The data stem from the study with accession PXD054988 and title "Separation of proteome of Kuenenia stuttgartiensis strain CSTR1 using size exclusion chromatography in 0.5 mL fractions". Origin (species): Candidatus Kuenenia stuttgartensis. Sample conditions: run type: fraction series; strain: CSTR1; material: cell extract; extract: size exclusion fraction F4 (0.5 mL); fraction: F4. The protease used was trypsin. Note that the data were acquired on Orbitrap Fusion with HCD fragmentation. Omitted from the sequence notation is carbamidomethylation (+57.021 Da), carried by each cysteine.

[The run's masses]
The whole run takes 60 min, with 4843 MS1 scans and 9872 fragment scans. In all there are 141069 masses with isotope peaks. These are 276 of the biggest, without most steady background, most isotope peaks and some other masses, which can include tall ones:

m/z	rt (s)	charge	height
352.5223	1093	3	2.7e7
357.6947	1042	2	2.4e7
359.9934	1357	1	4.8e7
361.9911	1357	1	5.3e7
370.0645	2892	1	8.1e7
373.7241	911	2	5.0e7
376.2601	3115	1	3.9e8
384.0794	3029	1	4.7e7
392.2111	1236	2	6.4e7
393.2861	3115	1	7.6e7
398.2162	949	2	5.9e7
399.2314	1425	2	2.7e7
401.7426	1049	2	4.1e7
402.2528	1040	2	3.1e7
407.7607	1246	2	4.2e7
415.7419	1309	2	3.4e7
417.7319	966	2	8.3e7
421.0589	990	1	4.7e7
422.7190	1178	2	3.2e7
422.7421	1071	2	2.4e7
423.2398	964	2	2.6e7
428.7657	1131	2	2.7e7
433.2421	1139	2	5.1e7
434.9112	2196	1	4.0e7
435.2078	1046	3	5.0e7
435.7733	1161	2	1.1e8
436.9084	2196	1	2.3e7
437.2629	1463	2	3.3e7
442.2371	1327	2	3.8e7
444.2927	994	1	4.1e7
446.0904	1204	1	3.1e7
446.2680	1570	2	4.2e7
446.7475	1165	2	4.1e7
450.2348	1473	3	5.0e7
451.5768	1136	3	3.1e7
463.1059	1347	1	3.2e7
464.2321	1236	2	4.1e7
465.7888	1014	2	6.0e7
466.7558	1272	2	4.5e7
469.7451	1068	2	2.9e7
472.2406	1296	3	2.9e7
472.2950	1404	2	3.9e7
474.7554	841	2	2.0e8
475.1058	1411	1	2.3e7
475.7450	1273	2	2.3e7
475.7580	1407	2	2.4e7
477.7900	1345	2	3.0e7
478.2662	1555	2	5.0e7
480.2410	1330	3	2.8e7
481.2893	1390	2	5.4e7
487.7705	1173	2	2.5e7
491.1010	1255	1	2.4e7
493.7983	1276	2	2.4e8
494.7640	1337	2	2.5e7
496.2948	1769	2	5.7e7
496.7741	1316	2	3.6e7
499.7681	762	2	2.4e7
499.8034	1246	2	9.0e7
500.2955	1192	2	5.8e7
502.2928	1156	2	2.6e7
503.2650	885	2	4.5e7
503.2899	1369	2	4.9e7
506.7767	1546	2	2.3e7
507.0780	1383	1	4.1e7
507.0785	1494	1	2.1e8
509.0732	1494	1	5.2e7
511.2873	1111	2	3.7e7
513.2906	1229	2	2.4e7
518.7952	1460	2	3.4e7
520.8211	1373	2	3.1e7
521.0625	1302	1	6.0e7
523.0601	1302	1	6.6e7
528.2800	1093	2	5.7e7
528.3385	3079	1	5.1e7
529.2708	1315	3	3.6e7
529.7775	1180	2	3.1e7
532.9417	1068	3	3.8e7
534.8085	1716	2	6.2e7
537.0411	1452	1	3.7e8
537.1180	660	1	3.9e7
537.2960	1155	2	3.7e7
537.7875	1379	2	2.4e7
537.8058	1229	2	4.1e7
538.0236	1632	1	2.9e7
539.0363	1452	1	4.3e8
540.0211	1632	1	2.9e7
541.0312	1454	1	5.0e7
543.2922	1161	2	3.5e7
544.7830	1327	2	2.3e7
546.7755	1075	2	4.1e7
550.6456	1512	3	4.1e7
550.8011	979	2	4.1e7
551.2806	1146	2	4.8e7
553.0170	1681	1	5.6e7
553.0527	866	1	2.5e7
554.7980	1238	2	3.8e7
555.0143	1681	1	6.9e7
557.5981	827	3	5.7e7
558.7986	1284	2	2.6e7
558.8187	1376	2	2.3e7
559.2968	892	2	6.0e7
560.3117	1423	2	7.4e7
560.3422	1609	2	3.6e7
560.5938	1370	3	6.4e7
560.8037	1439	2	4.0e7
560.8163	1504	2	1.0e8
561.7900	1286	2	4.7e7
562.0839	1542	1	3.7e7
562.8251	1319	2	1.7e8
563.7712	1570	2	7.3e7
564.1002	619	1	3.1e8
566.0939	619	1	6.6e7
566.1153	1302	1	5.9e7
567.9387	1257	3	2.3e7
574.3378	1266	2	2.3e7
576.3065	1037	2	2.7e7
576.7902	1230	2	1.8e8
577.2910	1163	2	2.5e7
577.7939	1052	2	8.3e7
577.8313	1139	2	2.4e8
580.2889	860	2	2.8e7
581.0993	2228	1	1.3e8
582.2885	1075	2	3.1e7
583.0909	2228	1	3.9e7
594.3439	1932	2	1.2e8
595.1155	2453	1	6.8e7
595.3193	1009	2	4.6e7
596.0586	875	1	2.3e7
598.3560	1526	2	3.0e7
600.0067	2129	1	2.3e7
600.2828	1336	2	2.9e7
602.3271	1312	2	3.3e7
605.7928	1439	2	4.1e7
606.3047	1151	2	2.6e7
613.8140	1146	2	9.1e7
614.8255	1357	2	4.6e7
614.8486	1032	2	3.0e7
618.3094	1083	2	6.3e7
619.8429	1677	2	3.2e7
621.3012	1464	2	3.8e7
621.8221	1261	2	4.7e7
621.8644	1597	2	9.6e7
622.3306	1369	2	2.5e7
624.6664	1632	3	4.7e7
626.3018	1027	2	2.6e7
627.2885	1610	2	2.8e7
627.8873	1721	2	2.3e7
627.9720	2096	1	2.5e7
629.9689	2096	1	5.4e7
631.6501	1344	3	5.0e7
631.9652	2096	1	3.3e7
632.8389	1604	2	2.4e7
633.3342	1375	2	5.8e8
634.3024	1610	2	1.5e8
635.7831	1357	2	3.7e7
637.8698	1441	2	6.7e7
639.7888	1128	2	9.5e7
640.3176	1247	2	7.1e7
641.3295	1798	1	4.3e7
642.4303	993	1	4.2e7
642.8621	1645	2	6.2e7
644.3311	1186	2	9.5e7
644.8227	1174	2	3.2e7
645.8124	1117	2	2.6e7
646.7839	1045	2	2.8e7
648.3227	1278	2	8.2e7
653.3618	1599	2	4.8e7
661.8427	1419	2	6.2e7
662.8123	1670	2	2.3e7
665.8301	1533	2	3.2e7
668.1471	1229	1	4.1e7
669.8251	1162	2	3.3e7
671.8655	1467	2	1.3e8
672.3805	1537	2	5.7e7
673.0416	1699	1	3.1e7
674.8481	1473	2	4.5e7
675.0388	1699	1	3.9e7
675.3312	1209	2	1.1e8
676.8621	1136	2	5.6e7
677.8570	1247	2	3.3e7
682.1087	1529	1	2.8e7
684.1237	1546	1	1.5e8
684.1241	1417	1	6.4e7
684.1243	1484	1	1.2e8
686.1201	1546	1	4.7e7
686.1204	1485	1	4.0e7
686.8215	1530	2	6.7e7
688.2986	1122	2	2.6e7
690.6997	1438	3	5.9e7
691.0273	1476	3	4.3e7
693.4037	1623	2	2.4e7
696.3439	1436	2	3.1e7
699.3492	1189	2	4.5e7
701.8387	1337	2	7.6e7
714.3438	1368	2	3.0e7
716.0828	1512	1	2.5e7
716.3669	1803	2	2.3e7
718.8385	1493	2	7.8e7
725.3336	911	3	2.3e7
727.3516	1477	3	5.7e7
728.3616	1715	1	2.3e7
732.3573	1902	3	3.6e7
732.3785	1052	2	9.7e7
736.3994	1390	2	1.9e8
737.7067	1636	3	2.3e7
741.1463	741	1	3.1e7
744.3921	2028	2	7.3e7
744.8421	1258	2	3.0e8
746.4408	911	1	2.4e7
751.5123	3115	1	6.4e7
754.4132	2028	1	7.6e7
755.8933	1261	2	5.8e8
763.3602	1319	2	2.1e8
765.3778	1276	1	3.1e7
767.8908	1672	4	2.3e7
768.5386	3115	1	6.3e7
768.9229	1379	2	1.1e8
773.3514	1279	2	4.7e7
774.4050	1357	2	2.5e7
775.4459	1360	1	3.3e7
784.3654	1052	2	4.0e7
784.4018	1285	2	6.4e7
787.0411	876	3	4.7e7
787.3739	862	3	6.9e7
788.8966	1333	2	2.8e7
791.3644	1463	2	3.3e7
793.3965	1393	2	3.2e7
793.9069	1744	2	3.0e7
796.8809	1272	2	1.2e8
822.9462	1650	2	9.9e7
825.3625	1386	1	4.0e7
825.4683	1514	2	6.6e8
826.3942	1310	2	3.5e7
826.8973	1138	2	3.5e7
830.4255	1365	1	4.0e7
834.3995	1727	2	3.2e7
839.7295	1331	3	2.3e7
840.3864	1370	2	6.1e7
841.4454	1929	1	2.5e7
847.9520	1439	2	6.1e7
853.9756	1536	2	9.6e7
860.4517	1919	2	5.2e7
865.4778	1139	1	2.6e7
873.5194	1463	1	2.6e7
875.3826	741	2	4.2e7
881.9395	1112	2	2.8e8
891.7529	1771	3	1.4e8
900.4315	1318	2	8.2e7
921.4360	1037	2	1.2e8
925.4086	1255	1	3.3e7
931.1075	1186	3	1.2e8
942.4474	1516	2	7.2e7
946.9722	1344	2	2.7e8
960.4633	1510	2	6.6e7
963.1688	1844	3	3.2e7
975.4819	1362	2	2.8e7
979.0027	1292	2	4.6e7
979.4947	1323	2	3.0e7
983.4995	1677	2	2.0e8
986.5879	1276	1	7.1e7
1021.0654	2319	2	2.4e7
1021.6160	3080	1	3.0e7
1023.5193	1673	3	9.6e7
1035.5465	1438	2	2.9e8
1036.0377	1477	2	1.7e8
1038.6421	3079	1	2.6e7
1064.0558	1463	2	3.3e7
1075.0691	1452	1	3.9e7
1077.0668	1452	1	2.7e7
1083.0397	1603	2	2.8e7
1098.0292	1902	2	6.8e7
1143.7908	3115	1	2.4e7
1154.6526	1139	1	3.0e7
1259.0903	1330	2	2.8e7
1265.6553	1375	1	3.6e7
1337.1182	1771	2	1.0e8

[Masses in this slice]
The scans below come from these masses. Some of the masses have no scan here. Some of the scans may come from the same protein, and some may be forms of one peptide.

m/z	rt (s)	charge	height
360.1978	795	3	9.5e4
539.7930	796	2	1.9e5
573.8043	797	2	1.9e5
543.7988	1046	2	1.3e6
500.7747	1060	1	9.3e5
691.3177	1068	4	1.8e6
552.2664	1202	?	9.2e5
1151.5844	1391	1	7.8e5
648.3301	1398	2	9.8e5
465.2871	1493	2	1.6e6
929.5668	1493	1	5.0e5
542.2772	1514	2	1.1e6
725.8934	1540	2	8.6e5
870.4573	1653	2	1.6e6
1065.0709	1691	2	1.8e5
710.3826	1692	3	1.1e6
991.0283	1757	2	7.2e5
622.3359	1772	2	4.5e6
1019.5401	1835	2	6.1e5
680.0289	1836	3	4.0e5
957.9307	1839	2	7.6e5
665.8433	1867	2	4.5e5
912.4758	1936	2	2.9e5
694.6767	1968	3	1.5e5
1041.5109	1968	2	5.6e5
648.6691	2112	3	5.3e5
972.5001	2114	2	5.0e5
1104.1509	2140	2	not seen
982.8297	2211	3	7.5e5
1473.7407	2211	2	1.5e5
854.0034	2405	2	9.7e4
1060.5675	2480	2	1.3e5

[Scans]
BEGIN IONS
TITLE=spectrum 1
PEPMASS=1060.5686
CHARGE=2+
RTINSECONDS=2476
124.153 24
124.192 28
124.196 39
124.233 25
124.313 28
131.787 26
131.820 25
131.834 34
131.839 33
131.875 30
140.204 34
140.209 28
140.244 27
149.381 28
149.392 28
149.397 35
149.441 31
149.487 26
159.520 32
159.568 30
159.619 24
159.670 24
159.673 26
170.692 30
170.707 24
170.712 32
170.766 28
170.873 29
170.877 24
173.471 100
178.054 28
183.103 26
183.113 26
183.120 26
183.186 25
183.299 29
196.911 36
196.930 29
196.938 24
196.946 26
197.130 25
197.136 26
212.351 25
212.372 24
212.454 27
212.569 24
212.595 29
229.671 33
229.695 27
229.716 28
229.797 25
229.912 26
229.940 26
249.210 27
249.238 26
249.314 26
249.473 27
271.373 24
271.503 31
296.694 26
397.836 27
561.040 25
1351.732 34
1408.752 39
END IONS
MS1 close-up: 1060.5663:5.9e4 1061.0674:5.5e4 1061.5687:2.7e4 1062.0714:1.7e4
Assignments: none
First choice: no confident match

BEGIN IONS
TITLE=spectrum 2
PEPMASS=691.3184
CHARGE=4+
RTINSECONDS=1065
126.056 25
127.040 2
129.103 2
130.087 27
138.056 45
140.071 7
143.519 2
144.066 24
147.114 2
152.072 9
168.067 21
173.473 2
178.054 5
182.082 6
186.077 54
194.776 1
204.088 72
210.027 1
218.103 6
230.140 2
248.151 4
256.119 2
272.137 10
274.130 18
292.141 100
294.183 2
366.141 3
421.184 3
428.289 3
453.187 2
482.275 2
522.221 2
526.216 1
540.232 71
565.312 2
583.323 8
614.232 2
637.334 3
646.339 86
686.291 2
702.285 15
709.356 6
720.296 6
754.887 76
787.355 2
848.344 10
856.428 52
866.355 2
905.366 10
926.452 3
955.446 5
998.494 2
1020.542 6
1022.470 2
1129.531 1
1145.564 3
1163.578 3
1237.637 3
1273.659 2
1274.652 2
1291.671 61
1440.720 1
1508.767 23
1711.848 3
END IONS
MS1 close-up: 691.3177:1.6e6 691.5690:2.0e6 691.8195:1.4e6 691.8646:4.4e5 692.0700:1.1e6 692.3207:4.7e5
Assignments: none
First choice: none found

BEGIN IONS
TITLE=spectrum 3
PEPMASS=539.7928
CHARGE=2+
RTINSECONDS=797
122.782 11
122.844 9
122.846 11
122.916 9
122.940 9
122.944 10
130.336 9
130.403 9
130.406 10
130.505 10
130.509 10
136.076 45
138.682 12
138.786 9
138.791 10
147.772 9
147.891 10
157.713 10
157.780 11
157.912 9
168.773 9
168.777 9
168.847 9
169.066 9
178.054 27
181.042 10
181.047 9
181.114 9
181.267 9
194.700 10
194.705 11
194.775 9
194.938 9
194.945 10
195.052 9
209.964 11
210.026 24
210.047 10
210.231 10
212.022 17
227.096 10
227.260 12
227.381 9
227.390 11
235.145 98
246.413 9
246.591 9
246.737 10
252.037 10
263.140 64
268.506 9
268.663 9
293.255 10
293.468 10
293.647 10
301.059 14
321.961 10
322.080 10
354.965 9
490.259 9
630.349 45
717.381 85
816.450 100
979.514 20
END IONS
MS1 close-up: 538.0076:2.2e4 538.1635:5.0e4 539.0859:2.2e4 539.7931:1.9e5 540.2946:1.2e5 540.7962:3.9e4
Assignments: y7 at 816.450; a2 at 235.145; y6 at 717.381; b2 at 263.140; y5 at 630.349; Imm-Y at 136.076; y8 at 979.514; y8 2+ at 490.259
First choice: VYVSPEKEK, probable, 95%
Source protein: Uncharacterized protein (KsCSTR_31710, A0A2C9CAX8, Kuenenia stuttgartiensis)

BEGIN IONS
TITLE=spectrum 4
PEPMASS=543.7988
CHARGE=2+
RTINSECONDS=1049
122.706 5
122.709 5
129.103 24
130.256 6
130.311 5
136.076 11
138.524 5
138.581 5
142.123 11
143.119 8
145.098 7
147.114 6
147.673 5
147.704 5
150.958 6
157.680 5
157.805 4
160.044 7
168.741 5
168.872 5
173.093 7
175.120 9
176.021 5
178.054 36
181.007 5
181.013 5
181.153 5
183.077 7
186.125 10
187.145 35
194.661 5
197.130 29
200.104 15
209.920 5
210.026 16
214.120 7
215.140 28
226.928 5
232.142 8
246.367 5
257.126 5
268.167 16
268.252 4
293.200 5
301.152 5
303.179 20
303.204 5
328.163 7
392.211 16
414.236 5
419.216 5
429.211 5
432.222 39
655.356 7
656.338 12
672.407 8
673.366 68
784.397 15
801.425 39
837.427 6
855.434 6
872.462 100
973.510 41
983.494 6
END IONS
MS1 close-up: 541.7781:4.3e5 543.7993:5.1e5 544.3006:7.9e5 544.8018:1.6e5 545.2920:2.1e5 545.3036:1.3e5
Assignments: y8 at 872.462; y6 at 673.366; y9 at 973.510; y4 at 432.222; y7 at 801.425; a2 at 187.145; b2-H2O at 197.130; b2 at 215.140; y3 at 303.179; b3-H2O at 268.167; y7-H2O 2+ at 392.211; y7-NH3 at 784.397; int AQ at 200.104; y6-NH3 at 656.338; y1 at 175.120; y2 at 232.142; y6-H2O at 655.356; int TA at 173.093; int TA-CO at 145.098; int AQQ at 328.163; y8-NH3 at 855.434; int TAQ at 301.152; int TAQQ at 429.211; b4 at 414.236; int QQ at 257.126
First choice: ITAQQIEAGR, confident, 99%
Source protein: Large ribosomal subunit protein uL16 (rplP, A0A2C9CHS5, Kuenenia stuttgartiensis)

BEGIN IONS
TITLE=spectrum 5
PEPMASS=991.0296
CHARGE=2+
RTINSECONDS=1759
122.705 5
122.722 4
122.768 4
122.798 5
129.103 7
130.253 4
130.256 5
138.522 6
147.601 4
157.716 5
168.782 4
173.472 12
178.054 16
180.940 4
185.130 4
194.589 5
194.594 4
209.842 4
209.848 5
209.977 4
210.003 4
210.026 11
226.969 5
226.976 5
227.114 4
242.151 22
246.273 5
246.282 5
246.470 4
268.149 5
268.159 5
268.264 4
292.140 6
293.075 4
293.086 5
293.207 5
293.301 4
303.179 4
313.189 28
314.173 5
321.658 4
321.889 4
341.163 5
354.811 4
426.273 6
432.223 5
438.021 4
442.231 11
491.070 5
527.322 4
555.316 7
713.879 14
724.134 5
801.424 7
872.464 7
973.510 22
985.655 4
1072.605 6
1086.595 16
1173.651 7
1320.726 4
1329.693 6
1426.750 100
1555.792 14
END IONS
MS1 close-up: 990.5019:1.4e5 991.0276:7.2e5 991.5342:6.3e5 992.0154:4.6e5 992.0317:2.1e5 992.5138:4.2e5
Against scan 4, the neutral mass is about 894.46 Da heavier. The peaks in common include that scan's y3, y4, y7, y8 and y9.
Assignments: y13 at 1426.750; b3 at 313.189; y9 at 973.510; b2 at 242.151; y10 at 1086.595; y13 2+ at 713.879; y14 at 1555.792; int QALE at 442.231; b5 at 555.316; y7 at 801.424; y8 at 872.464; y12 at 1329.693; b4 at 426.273; int ALE at 314.173; y4 at 432.223; int PGW at 341.163; int AL at 185.130; a5 at 527.322; y3 at 303.179
First choice: LQALEPGWITAQQIEAGR, confident, 99%
Source protein: Large ribosomal subunit protein uL16 (rplP, A0A2C9CHS5, Kuenenia stuttgartiensis)

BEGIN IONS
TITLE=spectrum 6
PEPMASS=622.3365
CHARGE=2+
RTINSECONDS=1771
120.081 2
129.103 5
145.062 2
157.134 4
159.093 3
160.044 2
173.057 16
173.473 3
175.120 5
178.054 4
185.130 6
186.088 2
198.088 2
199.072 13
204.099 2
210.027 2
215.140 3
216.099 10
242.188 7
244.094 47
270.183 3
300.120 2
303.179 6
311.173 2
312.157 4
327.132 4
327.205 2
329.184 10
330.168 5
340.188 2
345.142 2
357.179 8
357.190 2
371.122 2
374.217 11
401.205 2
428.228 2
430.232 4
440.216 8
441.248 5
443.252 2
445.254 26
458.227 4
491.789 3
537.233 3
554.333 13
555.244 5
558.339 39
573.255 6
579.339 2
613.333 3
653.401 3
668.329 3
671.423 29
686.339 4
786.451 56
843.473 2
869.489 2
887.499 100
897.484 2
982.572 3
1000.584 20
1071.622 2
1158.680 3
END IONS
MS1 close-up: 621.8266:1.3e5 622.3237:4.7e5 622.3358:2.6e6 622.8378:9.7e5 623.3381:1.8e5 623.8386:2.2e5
Assignments: none
First choice: no peptide assigned

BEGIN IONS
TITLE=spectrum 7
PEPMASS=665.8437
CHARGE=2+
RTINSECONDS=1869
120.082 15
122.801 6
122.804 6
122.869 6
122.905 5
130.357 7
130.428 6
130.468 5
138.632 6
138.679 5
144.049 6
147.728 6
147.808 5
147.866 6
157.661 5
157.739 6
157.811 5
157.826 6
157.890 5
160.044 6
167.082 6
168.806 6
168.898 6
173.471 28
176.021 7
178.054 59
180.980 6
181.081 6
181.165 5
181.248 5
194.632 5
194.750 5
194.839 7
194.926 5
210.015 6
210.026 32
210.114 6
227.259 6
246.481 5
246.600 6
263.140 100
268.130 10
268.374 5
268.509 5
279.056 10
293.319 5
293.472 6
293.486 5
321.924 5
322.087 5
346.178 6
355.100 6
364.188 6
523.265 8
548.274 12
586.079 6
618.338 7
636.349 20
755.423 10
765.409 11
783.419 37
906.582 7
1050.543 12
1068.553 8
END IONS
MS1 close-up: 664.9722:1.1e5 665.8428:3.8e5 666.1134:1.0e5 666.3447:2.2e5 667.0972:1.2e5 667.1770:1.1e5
Assignments: y2 at 263.140; b7 at 783.419; b6 at 636.349; Imm-F at 120.082; b10-H2O at 1050.543; y5 at 548.274; b7-H2O at 765.409; a7 at 755.423; b5 at 523.265; b10 at 1068.553; b6-H2O at 618.338; y3 at 364.188; y3-H2O at 346.178
First choice: HTGNLLFPSTPF, probable, 85%
Source protein: Uncharacterized protein (KsCSTR_34700, Q1Q6Z4, Kuenenia stuttgartiensis)

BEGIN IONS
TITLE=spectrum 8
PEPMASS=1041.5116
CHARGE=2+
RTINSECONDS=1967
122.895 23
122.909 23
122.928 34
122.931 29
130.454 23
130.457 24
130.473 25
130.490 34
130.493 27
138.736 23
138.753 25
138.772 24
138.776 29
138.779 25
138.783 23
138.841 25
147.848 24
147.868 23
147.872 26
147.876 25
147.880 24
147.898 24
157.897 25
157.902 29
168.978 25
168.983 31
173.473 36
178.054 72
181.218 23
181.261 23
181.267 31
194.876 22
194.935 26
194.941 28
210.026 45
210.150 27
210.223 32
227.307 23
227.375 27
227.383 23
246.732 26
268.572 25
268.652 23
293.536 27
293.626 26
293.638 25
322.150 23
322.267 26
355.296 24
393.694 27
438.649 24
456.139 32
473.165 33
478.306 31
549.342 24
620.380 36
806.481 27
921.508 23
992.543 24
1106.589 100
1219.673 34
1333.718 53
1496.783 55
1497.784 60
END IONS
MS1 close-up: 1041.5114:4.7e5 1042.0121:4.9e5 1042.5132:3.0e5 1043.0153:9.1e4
Assignments: y11 at 1106.589; y14 isotope at 1497.784; y14 at 1496.783; y13 at 1333.718; y6 at 620.380; y12 at 1219.673; b5 at 473.165; b5-NH3 at 456.139; y4 at 478.306; y8 at 806.481; y5 at 549.342; y10 at 992.543; y9 at 921.508
First choice: GNDGEIYNINADSVAAFLAK, confident, 99%
Source protein: Acetylglutamate kinase (argB, Q1PX84, Kuenenia stuttgartiensis)

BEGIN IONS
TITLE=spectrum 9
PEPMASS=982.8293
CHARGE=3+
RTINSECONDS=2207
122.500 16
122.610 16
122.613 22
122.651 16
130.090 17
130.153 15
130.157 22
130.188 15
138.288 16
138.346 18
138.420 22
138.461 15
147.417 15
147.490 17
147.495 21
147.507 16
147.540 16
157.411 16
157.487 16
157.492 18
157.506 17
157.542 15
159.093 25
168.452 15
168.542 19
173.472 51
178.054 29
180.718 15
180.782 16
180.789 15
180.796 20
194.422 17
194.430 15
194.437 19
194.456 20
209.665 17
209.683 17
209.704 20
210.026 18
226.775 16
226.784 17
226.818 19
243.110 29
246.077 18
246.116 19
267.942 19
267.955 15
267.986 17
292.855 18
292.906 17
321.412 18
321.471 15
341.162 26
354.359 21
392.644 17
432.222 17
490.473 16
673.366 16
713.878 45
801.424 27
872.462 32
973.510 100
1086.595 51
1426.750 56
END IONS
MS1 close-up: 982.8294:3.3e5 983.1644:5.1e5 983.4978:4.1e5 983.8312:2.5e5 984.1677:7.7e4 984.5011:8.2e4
Against scan 5, the neutral mass is about 965.42 Da heavier. The peaks in common include that scan's y4, y7, y8, y9, y10, y13 and y13 2+.
Assignments: y9 at 973.510; y13 at 1426.750; y10 at 1086.595; y13 2+ at 713.878; y8 at 872.462; b3 at 243.110; y7 at 801.424; int PGW at 341.162; Imm-W at 159.093; y4 at 432.222; y6 at 673.366
First choice: GNAVSFGEFGLQALEPGWITAQQIEAGR, probable, 90%
Source protein: Large ribosomal subunit protein uL16 (rplP, A0A2C9CHS5, Kuenenia stuttgartiensis)

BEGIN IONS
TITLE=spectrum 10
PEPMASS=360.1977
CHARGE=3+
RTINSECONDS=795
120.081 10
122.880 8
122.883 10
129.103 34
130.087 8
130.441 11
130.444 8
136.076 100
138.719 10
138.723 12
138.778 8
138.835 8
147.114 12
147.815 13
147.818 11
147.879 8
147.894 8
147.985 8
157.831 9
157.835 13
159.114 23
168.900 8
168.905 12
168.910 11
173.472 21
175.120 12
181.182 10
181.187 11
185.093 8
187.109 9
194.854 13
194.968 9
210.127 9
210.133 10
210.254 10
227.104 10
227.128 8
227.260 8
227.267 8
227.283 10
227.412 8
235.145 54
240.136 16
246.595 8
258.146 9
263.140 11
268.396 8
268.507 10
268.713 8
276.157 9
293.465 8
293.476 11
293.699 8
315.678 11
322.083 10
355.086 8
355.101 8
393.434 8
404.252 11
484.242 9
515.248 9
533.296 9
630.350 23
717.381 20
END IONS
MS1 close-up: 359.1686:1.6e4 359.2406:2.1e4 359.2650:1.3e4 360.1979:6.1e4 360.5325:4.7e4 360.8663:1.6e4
The same neutral mass as scan 3, at another charge and at about the same time. Recurring here: scan 3's b2, y5 and y6.
Assignments: Imm-Y at 136.076; a2 at 235.145; y1-H2O at 129.103; y5 at 630.350; y6 at 717.381; y1 at 147.114; y3 at 404.252; y5 2+ at 315.678; b2 at 263.140; y2-H2O at 258.146; y2 at 276.157; y4 at 533.296; int PEKE at 484.242; y1-NH3 at 130.087
First choice: VYVSPEKEK, confident, 99%
Source protein: Uncharacterized protein (KsCSTR_31710, A0A2C9CAX8, Kuenenia stuttgartiensis)

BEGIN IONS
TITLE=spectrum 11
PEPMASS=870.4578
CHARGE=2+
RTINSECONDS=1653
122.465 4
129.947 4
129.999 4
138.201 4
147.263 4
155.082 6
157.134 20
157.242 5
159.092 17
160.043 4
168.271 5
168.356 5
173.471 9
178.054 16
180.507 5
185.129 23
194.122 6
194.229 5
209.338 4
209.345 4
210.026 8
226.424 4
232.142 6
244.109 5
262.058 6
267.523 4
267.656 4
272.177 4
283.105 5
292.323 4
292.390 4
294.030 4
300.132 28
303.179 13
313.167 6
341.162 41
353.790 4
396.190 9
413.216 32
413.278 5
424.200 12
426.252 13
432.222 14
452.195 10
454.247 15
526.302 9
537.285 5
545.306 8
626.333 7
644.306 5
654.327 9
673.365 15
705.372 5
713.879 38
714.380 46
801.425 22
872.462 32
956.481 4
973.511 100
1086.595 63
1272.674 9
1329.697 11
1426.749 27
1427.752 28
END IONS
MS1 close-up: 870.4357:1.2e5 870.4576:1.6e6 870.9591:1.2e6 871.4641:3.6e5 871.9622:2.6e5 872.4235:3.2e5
Relative to scan 5, this peptide measures about 241.14 Da lighter. Shared peaks include that scan's y4, y7, y8, y9, y10, y12, y13 and y13 2+. Shifted by that mass: scan 5's b4 to 185.129 (b2 here).
Assignments: y9 at 973.511; y10 at 1086.595; y13 2+ isotope at 714.380; int PGW at 341.162; y13 2+ at 713.879; y8 at 872.462; y13 isotope at 1427.752; y13 at 1426.749; b2 at 185.129; y7 at 801.425; a2 at 157.134; Imm-W at 159.092; int PGWI at 454.247; y6 at 673.365; y4 at 432.222; y3 at 303.179; y12 at 1329.697; y11 at 1272.674; b6 at 654.327; y5 at 545.306; a6 at 626.333; y2 at 232.142; int PG at 155.082; int GW at 244.109; y13-NH3 2+ at 705.372; y9-NH3 at 956.481
First choice: ALEPGWITAQQIEAGR, confident, 99%
Source protein: Large ribosomal subunit protein uL16 (rplP, A0A2C9CHS5, Kuenenia stuttgartiensis)

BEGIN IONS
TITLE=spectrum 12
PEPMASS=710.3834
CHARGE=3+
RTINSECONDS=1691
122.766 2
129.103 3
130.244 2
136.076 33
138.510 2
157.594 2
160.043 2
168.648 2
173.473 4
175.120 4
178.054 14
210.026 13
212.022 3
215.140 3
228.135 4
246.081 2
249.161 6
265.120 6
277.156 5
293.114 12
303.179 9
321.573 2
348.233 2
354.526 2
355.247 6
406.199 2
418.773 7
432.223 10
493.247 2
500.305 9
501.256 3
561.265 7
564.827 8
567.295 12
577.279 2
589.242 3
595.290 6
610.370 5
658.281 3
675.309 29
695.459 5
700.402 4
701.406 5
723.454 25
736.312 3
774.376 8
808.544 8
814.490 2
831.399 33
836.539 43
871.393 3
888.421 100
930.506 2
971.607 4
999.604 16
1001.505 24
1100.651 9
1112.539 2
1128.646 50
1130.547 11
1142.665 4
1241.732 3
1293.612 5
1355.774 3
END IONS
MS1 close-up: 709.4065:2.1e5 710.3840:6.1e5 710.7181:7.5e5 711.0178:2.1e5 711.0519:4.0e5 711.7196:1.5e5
Assignments: y9 at 888.421; b10 at 1128.646; b8 at 836.539; y8 at 831.399; Imm-Y at 136.076; y6 at 675.309; b7 at 723.454; y10 at 1001.505; b9 at 999.604; int YE at 293.114; y11 at 1130.547; y4 at 432.223; a10 at 1100.651; y3 at 303.179; b9 2+ at 500.305; b10 2+ at 564.827; y7 at 774.376; a8 at 808.544; b8 2+ at 418.773; y5 at 561.265; int LY-CO at 249.161; b3 at 355.247; int YE-CO at 265.120; b6 at 610.370; y12 at 1293.612; int LY at 277.156; a7 at 695.459; y1 at 175.120; int IGG at 228.135; a9 at 971.607; y9-NH3 at 871.393; int TI at 215.140; y6-NH3 at 658.281; b13 at 1355.774; b11 at 1241.732; y10 2+ at 501.256; int LYE at 406.199; y11-H2O at 1112.539
First choice: VVRPGTILYEIGGVNEEGAR, confident, 99%
Source protein: Large ribosomal subunit protein uL16 (rplP, A0A2C9CHS5, Kuenenia stuttgartiensis)

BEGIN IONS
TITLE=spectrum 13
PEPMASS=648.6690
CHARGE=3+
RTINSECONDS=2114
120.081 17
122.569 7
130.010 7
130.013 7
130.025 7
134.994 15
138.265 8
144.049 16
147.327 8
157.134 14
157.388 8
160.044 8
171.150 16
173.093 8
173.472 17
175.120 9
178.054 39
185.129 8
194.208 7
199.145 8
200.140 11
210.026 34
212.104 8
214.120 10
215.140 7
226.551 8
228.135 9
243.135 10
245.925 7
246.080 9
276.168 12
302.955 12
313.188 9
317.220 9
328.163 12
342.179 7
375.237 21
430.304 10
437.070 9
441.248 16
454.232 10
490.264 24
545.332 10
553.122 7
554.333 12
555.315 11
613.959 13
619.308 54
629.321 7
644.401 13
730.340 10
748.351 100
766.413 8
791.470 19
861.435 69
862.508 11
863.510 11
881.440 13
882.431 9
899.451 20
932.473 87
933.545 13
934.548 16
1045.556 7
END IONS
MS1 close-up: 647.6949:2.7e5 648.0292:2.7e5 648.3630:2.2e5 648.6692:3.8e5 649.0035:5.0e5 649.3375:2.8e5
Assignments: y6 at 748.351; y8 at 932.473; y7 at 861.435; y5 at 619.308; y4 at 490.264; y3 at 375.237; b8 at 899.451; b4 at 441.248; int IA-CO at 157.134; b8-H2O at 881.440; b5 at 554.333; y2 at 276.168; b3 at 328.163; int NL-CO at 200.140; b2 at 214.120; int IE at 243.135; y6-H2O at 730.340; b8-NH3 at 882.431; y1 at 175.120; int NL at 228.135; int IA at 185.129; int NNL at 342.179; y9 at 1045.556; int TI at 215.140
First choice: VNNLIEDTIAIEEDVTR, confident, 99%
Source protein: Putative Mg2+ transporter MgtE (mgtE, Q1Q4J8, Kuenenia stuttgartiensis)
Likely interfering peptide: VVNIEPNLEAAFVDIGLK, charge 3, m/z 647.69; its peaks: b2 at 199.145; b3 at 313.188; y3 at 317.220; y4 at 430.304; y5 at 545.332; b5 at 555.315; y6 at 644.401; b7 at 766.413; y7 at 791.470; y8 at 862.508; y9 at 933.545

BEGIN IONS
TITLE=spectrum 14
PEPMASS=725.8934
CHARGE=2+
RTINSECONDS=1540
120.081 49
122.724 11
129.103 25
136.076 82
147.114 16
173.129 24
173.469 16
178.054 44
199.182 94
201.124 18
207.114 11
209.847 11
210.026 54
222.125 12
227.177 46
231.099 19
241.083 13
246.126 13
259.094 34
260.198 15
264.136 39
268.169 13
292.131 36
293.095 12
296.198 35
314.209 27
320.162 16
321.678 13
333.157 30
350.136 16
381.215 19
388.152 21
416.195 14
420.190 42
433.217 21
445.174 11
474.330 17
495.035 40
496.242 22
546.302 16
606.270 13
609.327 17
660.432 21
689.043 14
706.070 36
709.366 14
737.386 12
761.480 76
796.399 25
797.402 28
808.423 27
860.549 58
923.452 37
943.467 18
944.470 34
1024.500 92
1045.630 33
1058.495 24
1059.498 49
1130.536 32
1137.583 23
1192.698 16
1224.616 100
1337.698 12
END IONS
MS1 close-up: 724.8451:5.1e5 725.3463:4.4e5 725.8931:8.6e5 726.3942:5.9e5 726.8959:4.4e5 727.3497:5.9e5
Assignments: y11 at 1224.616; a2 at 199.182; y9 at 1024.500; Imm-Y at 136.076; b2 at 227.177; y8 at 923.452; b3-H2O at 296.198; y7 at 808.423; b3 at 314.209; y1-H2O at 129.103; y10 at 1137.583; y4 at 496.242; y3 at 381.215; y2-NH3 at 201.124; y5 at 609.327; y1 at 147.114; int DYA at 350.136; y6 at 737.386; y12 at 1337.698
First choice: ILSITDAQIDYAK, confident, 99%
Source protein: Threonine--tRNA ligase (thrS, Q1Q401, Kuenenia stuttgartiensis)

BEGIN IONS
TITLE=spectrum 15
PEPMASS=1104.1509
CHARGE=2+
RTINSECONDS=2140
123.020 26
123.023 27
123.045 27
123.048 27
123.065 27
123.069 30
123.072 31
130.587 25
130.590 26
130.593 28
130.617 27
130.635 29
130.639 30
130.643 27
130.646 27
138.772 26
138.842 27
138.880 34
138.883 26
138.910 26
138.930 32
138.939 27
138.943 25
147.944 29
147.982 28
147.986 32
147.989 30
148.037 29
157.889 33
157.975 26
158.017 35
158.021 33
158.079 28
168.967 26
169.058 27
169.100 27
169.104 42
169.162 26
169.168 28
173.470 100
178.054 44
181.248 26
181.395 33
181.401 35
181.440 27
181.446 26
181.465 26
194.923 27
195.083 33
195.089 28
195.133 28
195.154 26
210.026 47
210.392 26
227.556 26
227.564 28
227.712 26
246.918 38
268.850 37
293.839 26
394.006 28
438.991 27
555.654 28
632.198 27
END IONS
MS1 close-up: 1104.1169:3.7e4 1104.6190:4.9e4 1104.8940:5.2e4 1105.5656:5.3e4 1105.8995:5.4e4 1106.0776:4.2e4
Assignments: none
First choice: no peptide assigned

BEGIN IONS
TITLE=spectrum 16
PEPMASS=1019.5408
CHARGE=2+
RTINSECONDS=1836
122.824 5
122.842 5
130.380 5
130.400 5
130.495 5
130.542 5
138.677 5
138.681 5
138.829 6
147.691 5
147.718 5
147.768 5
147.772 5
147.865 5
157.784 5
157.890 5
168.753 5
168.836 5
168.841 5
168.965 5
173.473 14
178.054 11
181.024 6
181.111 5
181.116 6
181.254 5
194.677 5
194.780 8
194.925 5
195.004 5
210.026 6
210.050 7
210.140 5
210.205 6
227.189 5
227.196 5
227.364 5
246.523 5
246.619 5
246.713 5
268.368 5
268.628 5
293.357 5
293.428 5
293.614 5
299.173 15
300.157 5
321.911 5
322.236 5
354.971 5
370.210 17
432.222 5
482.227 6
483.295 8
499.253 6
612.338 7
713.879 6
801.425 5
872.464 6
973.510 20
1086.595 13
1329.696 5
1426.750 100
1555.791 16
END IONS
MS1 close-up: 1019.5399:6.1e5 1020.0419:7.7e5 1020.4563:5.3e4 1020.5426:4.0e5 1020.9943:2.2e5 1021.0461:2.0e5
Against scan 5, the neutral mass is about 57.02 Da heavier. The peaks in common include that scan's y7, y8, y9, y10, y12, y13, y13 2+ and y14. Moved by the same mass: that scan's b2 to 299.173 (b3 here), b3 to 370.210 (b4 here), b4 to 483.295 (b5 here), b5 to 612.338 (b6 here).
Assignments: y13 at 1426.750; y9 at 973.510; b4 at 370.210; y14 at 1555.791; b3 at 299.173; y10 at 1086.595; b5 at 483.295; b6 at 612.338; y8 at 872.464; y13 2+ at 713.879; int QQIE at 499.253; y7 at 801.425; y4 at 432.222; y12 at 1329.696
First choice: GLQALEPGWITAQQIEAGR, confident, 99%
Source protein: Large ribosomal subunit protein uL16 (rplP, A0A2C9CHS5, Kuenenia stuttgartiensis)

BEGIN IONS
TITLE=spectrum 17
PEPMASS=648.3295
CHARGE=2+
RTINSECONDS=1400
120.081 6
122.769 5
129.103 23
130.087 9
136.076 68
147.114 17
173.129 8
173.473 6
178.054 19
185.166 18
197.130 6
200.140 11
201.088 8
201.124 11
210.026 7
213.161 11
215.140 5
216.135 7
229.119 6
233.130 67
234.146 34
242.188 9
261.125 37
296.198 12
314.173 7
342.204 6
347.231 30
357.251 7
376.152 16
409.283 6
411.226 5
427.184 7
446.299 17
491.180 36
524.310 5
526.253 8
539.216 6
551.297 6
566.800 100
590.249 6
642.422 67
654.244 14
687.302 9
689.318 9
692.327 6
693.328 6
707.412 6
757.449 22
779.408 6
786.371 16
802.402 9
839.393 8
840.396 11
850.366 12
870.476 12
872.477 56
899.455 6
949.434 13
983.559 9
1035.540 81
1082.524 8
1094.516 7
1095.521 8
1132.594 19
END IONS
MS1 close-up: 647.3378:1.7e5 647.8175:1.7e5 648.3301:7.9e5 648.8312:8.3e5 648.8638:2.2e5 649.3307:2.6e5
Assignments: y10 2+ at 566.800; y9 at 1035.540; Imm-Y at 136.076; a2 at 233.130; y6 at 642.422; y8 at 872.477; b2 at 261.125; int PYDD at 491.180; y2 at 234.146; y3 at 347.231; y1-H2O at 129.103; y7 at 757.449; y10 at 1132.594; int VL-CO at 185.166; y4 at 446.299; y1 at 147.114; int PYD at 376.152; b5 at 654.244; b8 at 949.434; b7 at 850.366; int PVV at 296.198; int LS at 201.124; int VL at 213.161; int PYDDPV at 687.302; y1-NH3 at 130.087; int LS-CO at 173.129; y2-H2O at 216.135; int DDPV at 427.184; int PV at 197.130; b4 at 539.216; int PVVL at 409.283; int DPVV at 411.226
First choice: YPYDDPVVLSK, confident, 99%
Source protein: Similar to Na(+)-translocating NADH-quinone reductase subunit A (NqrA, Q1Q240, Kuenenia stuttgartiensis)

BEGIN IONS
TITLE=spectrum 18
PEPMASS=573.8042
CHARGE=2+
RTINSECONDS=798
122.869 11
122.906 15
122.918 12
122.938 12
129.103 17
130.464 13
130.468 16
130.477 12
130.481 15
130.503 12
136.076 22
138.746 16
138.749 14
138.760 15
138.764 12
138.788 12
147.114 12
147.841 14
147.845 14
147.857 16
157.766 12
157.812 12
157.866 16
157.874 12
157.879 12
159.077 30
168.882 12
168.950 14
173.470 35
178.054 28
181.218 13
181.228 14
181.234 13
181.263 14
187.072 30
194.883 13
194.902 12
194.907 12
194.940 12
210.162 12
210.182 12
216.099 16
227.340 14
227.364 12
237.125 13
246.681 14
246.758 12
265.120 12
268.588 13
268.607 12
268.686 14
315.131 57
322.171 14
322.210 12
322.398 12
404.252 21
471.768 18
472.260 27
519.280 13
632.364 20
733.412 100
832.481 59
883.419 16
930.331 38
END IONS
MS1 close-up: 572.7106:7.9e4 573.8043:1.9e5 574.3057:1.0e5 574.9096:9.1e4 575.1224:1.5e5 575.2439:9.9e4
Assignments: y6 at 733.412; y7 at 832.481; b3 at 315.131; a2 at 159.077; b2 at 187.072; y8-NH3 2+ at 472.260; y3 at 404.252; y5 at 632.364; y8-H2O 2+ at 471.768; y1-H2O at 129.103; y4 at 519.280; y1 at 147.114
First choice: DAQVTIDKEK, confident, 99%
Source protein: 4Fe-4S ferredoxin-type domain-containing protein (kustc1191, Q1PXI3, Kuenenia stuttgartiensis)

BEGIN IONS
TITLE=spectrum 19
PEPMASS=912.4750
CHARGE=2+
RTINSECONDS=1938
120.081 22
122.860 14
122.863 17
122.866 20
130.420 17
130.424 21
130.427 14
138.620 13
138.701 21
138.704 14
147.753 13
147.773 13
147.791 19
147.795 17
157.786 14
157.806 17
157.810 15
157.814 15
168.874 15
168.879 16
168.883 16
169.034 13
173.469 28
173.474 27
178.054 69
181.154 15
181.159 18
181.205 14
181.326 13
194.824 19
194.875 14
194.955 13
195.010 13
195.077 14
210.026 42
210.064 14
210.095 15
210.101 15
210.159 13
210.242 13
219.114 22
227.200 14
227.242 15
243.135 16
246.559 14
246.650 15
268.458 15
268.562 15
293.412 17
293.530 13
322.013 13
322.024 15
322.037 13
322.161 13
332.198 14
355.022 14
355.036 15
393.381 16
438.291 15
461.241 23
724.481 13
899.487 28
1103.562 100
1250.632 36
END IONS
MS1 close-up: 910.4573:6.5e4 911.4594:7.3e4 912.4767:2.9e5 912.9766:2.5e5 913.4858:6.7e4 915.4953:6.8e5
Assignments: y10 at 1103.562; y11 at 1250.632; b4 at 461.241; Imm-F at 120.081; b2 at 219.114; b3 at 332.198
First choice: FALELFPNTDESTVLK, likely, 80%
Source protein: 4Fe-4S ferredoxin-type domain-containing protein (kustc1191, Q1PXI3, Kuenenia stuttgartiensis), if the peptide is right

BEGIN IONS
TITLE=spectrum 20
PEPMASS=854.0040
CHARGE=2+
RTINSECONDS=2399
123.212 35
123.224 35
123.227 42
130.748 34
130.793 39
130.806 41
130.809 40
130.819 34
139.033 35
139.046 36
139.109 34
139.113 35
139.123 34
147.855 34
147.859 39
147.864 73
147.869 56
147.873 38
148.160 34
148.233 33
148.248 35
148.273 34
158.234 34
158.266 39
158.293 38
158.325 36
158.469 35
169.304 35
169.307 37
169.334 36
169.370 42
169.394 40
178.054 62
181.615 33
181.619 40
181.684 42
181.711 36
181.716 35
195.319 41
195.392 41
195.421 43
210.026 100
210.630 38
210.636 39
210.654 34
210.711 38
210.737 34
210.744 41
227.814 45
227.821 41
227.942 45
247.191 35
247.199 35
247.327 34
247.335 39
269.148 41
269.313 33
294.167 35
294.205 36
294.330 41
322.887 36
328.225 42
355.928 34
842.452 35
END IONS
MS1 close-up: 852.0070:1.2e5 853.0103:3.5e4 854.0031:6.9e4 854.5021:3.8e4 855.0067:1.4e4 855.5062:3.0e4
Assignments: none
First choice: unknown

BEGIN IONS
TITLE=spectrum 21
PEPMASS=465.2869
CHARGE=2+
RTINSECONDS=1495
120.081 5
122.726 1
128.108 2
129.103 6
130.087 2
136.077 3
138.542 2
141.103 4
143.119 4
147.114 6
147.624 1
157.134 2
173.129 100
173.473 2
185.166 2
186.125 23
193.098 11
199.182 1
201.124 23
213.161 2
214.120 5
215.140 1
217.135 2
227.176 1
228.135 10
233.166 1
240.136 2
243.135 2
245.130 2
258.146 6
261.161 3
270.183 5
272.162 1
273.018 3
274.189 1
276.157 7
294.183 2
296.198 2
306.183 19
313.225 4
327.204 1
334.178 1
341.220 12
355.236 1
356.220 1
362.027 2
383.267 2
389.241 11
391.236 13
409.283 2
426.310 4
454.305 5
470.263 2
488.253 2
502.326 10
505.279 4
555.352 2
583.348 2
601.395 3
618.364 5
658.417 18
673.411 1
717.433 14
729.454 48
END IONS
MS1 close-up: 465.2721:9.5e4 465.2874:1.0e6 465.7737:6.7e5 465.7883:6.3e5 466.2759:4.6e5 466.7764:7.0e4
Assignments: a2 at 173.129; y7 at 729.454; b2 at 201.124; y6 at 658.417; int LAGV at 341.220; y3 at 389.241; int AGV at 228.135; y4 at 502.326; y2 at 276.157; y1-H2O at 129.103; y1 at 147.114; y2-H2O at 258.146; int GVL at 270.183; y5 at 601.395; int GVLL at 383.267; int LE at 243.135; y1-NH3 at 130.087; int VL at 213.161; int VL-CO at 185.166; int LL at 227.176; int LL-CO at 199.182; b3 at 272.162; int LLE at 356.220; int LE-CO at 215.140
First choice: SLAGVLLEK, confident, 99%
Source protein: Uncharacterized protein (KsCSTR_27630, Q1Q0P2, Kuenenia stuttgartiensis)

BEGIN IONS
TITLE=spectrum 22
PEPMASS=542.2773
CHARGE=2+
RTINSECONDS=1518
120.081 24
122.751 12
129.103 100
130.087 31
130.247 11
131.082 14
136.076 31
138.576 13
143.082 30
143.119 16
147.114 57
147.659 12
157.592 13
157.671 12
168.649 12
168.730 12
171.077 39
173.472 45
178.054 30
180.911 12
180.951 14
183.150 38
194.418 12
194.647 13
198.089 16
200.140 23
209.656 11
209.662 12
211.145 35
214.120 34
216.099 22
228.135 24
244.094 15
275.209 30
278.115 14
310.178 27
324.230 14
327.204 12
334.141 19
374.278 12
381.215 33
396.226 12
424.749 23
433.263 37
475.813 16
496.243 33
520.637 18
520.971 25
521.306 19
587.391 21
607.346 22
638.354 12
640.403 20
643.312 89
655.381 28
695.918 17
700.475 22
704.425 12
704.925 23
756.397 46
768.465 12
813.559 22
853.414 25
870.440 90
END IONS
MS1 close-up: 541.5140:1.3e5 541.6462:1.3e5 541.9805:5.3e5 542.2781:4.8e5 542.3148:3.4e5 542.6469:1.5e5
Assignments: y1-H2O at 129.103; y7 at 870.440; y5 at 643.312; y1 at 147.114; y6 at 756.397; b3 at 214.120; y4 at 496.243; y3 at 381.215; y1-NH3 at 130.087; Imm-Y at 136.076; y2 at 310.178; y7-NH3 at 853.414; Imm-F at 120.081; int FDA at 334.141; int VNL at 327.204
First choice: GGVNLFDAYK, confident, 99%
Source protein: Similar to Na(+)-translocating NADH-quinone reductase subunit A (NqrA, Q1Q240, Kuenenia stuttgartiensis)

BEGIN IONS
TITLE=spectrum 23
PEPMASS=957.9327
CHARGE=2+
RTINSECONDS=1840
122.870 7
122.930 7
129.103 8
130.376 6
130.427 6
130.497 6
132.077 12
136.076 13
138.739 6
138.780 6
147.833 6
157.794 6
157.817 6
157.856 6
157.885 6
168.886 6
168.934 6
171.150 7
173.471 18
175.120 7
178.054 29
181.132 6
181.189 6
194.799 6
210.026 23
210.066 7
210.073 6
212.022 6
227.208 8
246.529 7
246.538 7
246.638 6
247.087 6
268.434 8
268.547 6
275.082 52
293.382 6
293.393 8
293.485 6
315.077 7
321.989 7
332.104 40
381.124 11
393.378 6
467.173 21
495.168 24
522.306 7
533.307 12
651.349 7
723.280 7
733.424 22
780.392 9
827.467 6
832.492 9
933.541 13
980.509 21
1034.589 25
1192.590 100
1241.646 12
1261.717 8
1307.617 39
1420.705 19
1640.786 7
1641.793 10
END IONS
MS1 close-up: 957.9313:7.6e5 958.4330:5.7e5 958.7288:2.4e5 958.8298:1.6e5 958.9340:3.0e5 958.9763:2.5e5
Assignments: y10 at 1192.590; b2 at 275.082; b3 at 332.104; y11 at 1307.617; b4 at 495.168; a4 at 467.173; y8 at 980.509; y12 at 1420.705; Imm-Y at 136.076; int CGY at 381.124; y14 isotope at 1641.793; y6 at 780.392; y14 at 1640.786; b6 at 723.280; y1 at 175.120; y5 at 651.349; b3-NH3 at 315.077; y4 at 522.306; a2 at 247.087
First choice: NCGYIDPDSIEEYIAR, confident, 99%
Source protein: Putative proton-translocating NADH dehydrogenase I, 51 kDa subunit (NuoF) (NuoF, Q1PWG6, Kuenenia stuttgartiensis)
Likely interfering peptide: VVSGDTVTIYYNDSPSASNENNLQNLTTVSIVTSAR, charge 4, m/z 958.23; its peaks: y5 at 533.307; y7 at 733.424; y8 at 832.492; y9 at 933.541; y10 at 1034.589; y12 at 1261.717

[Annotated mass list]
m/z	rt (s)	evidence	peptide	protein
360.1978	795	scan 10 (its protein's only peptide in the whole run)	VYVSPEKEK	Uncharacterized protein (A0A2C9CAX8) (rests on one peptide)
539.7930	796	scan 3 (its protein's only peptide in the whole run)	VYVSPEKEK	Uncharacterized protein (A0A2C9CAX8) (rests on one peptide)
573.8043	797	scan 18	DAQVTIDKEK	4Fe-4S ferredoxin-type domain-containing protein (Q1PXI3)
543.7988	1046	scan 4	ITAQQIEAGR	rplP
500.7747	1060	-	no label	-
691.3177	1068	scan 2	no label	-
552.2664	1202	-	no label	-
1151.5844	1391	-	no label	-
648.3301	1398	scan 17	YPYDDPVVLSK	NqrA
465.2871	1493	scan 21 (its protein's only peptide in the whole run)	SLAGVLLEK	Uncharacterized protein (Q1Q0P2) (rests on one peptide)
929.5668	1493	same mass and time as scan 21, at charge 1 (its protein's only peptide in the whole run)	SLAGVLLEK	Uncharacterized protein (Q1Q0P2) (rests on one peptide)
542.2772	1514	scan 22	GGVNLFDAYK	NqrA
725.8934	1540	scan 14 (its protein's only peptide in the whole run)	ILSITDAQIDYAK	thrS (rests on one peptide)
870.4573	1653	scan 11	ALEPGWITAQQIEAGR	rplP
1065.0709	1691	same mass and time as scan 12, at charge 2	VVRPGTILYEIGGVNEEGAR	rplP
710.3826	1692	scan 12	VVRPGTILYEIGGVNEEGAR	rplP
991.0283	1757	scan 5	LQALEPGWITAQQIEAGR	rplP
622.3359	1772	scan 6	no label	-
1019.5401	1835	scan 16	GLQALEPGWITAQQIEAGR	rplP
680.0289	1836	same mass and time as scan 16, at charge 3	GLQALEPGWITAQQIEAGR	rplP
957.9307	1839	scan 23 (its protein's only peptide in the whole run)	NCGYIDPDSIEEYIAR	NuoF (rests on one peptide)
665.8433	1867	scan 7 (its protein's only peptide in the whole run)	HTGNLLFPSTPF	Uncharacterized protein (Q1Q6Z4) (rests on one peptide)
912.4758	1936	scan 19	FALELFPNTDESTVLK (uncertain)	4Fe-4S ferredoxin-type domain-containing protein (Q1PXI3), if the peptide is right
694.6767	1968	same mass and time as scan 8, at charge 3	GNDGEIYNINADSVAAFLAK	argB
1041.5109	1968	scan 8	GNDGEIYNINADSVAAFLAK	argB
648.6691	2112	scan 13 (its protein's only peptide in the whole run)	VNNLIEDTIAIEEDVTR	mgtE (rests on one peptide)
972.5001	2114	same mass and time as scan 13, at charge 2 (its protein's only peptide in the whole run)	VNNLIEDTIAIEEDVTR	mgtE (rests on one peptide)
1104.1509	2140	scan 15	no label	-
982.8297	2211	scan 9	GNAVSFGEFGLQALEPGWITAQQIEAGR	rplP
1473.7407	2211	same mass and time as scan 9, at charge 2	GNAVSFGEFGLQALEPGWITAQQIEAGR	rplP
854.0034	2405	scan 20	no label	-
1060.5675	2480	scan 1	no label	-

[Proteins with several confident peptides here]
- Scans 4, 5, 9, 11, 12 and 16: 6 peptides of Large ribosomal subunit protein uL16 (rplP, A0A2C9CHS5, Kuenenia stuttgartiensis). These scans cover residues 25-52 and 97-116 of its 139 residues.
- Scans 17 and 22: 2 peptides of Similar to Na(+)-translocating NADH-quinone reductase subunit A (NqrA, Q1Q240, Kuenenia stuttgartiensis). These scans cover residues 12-21 and 129-139 of its 348 residues.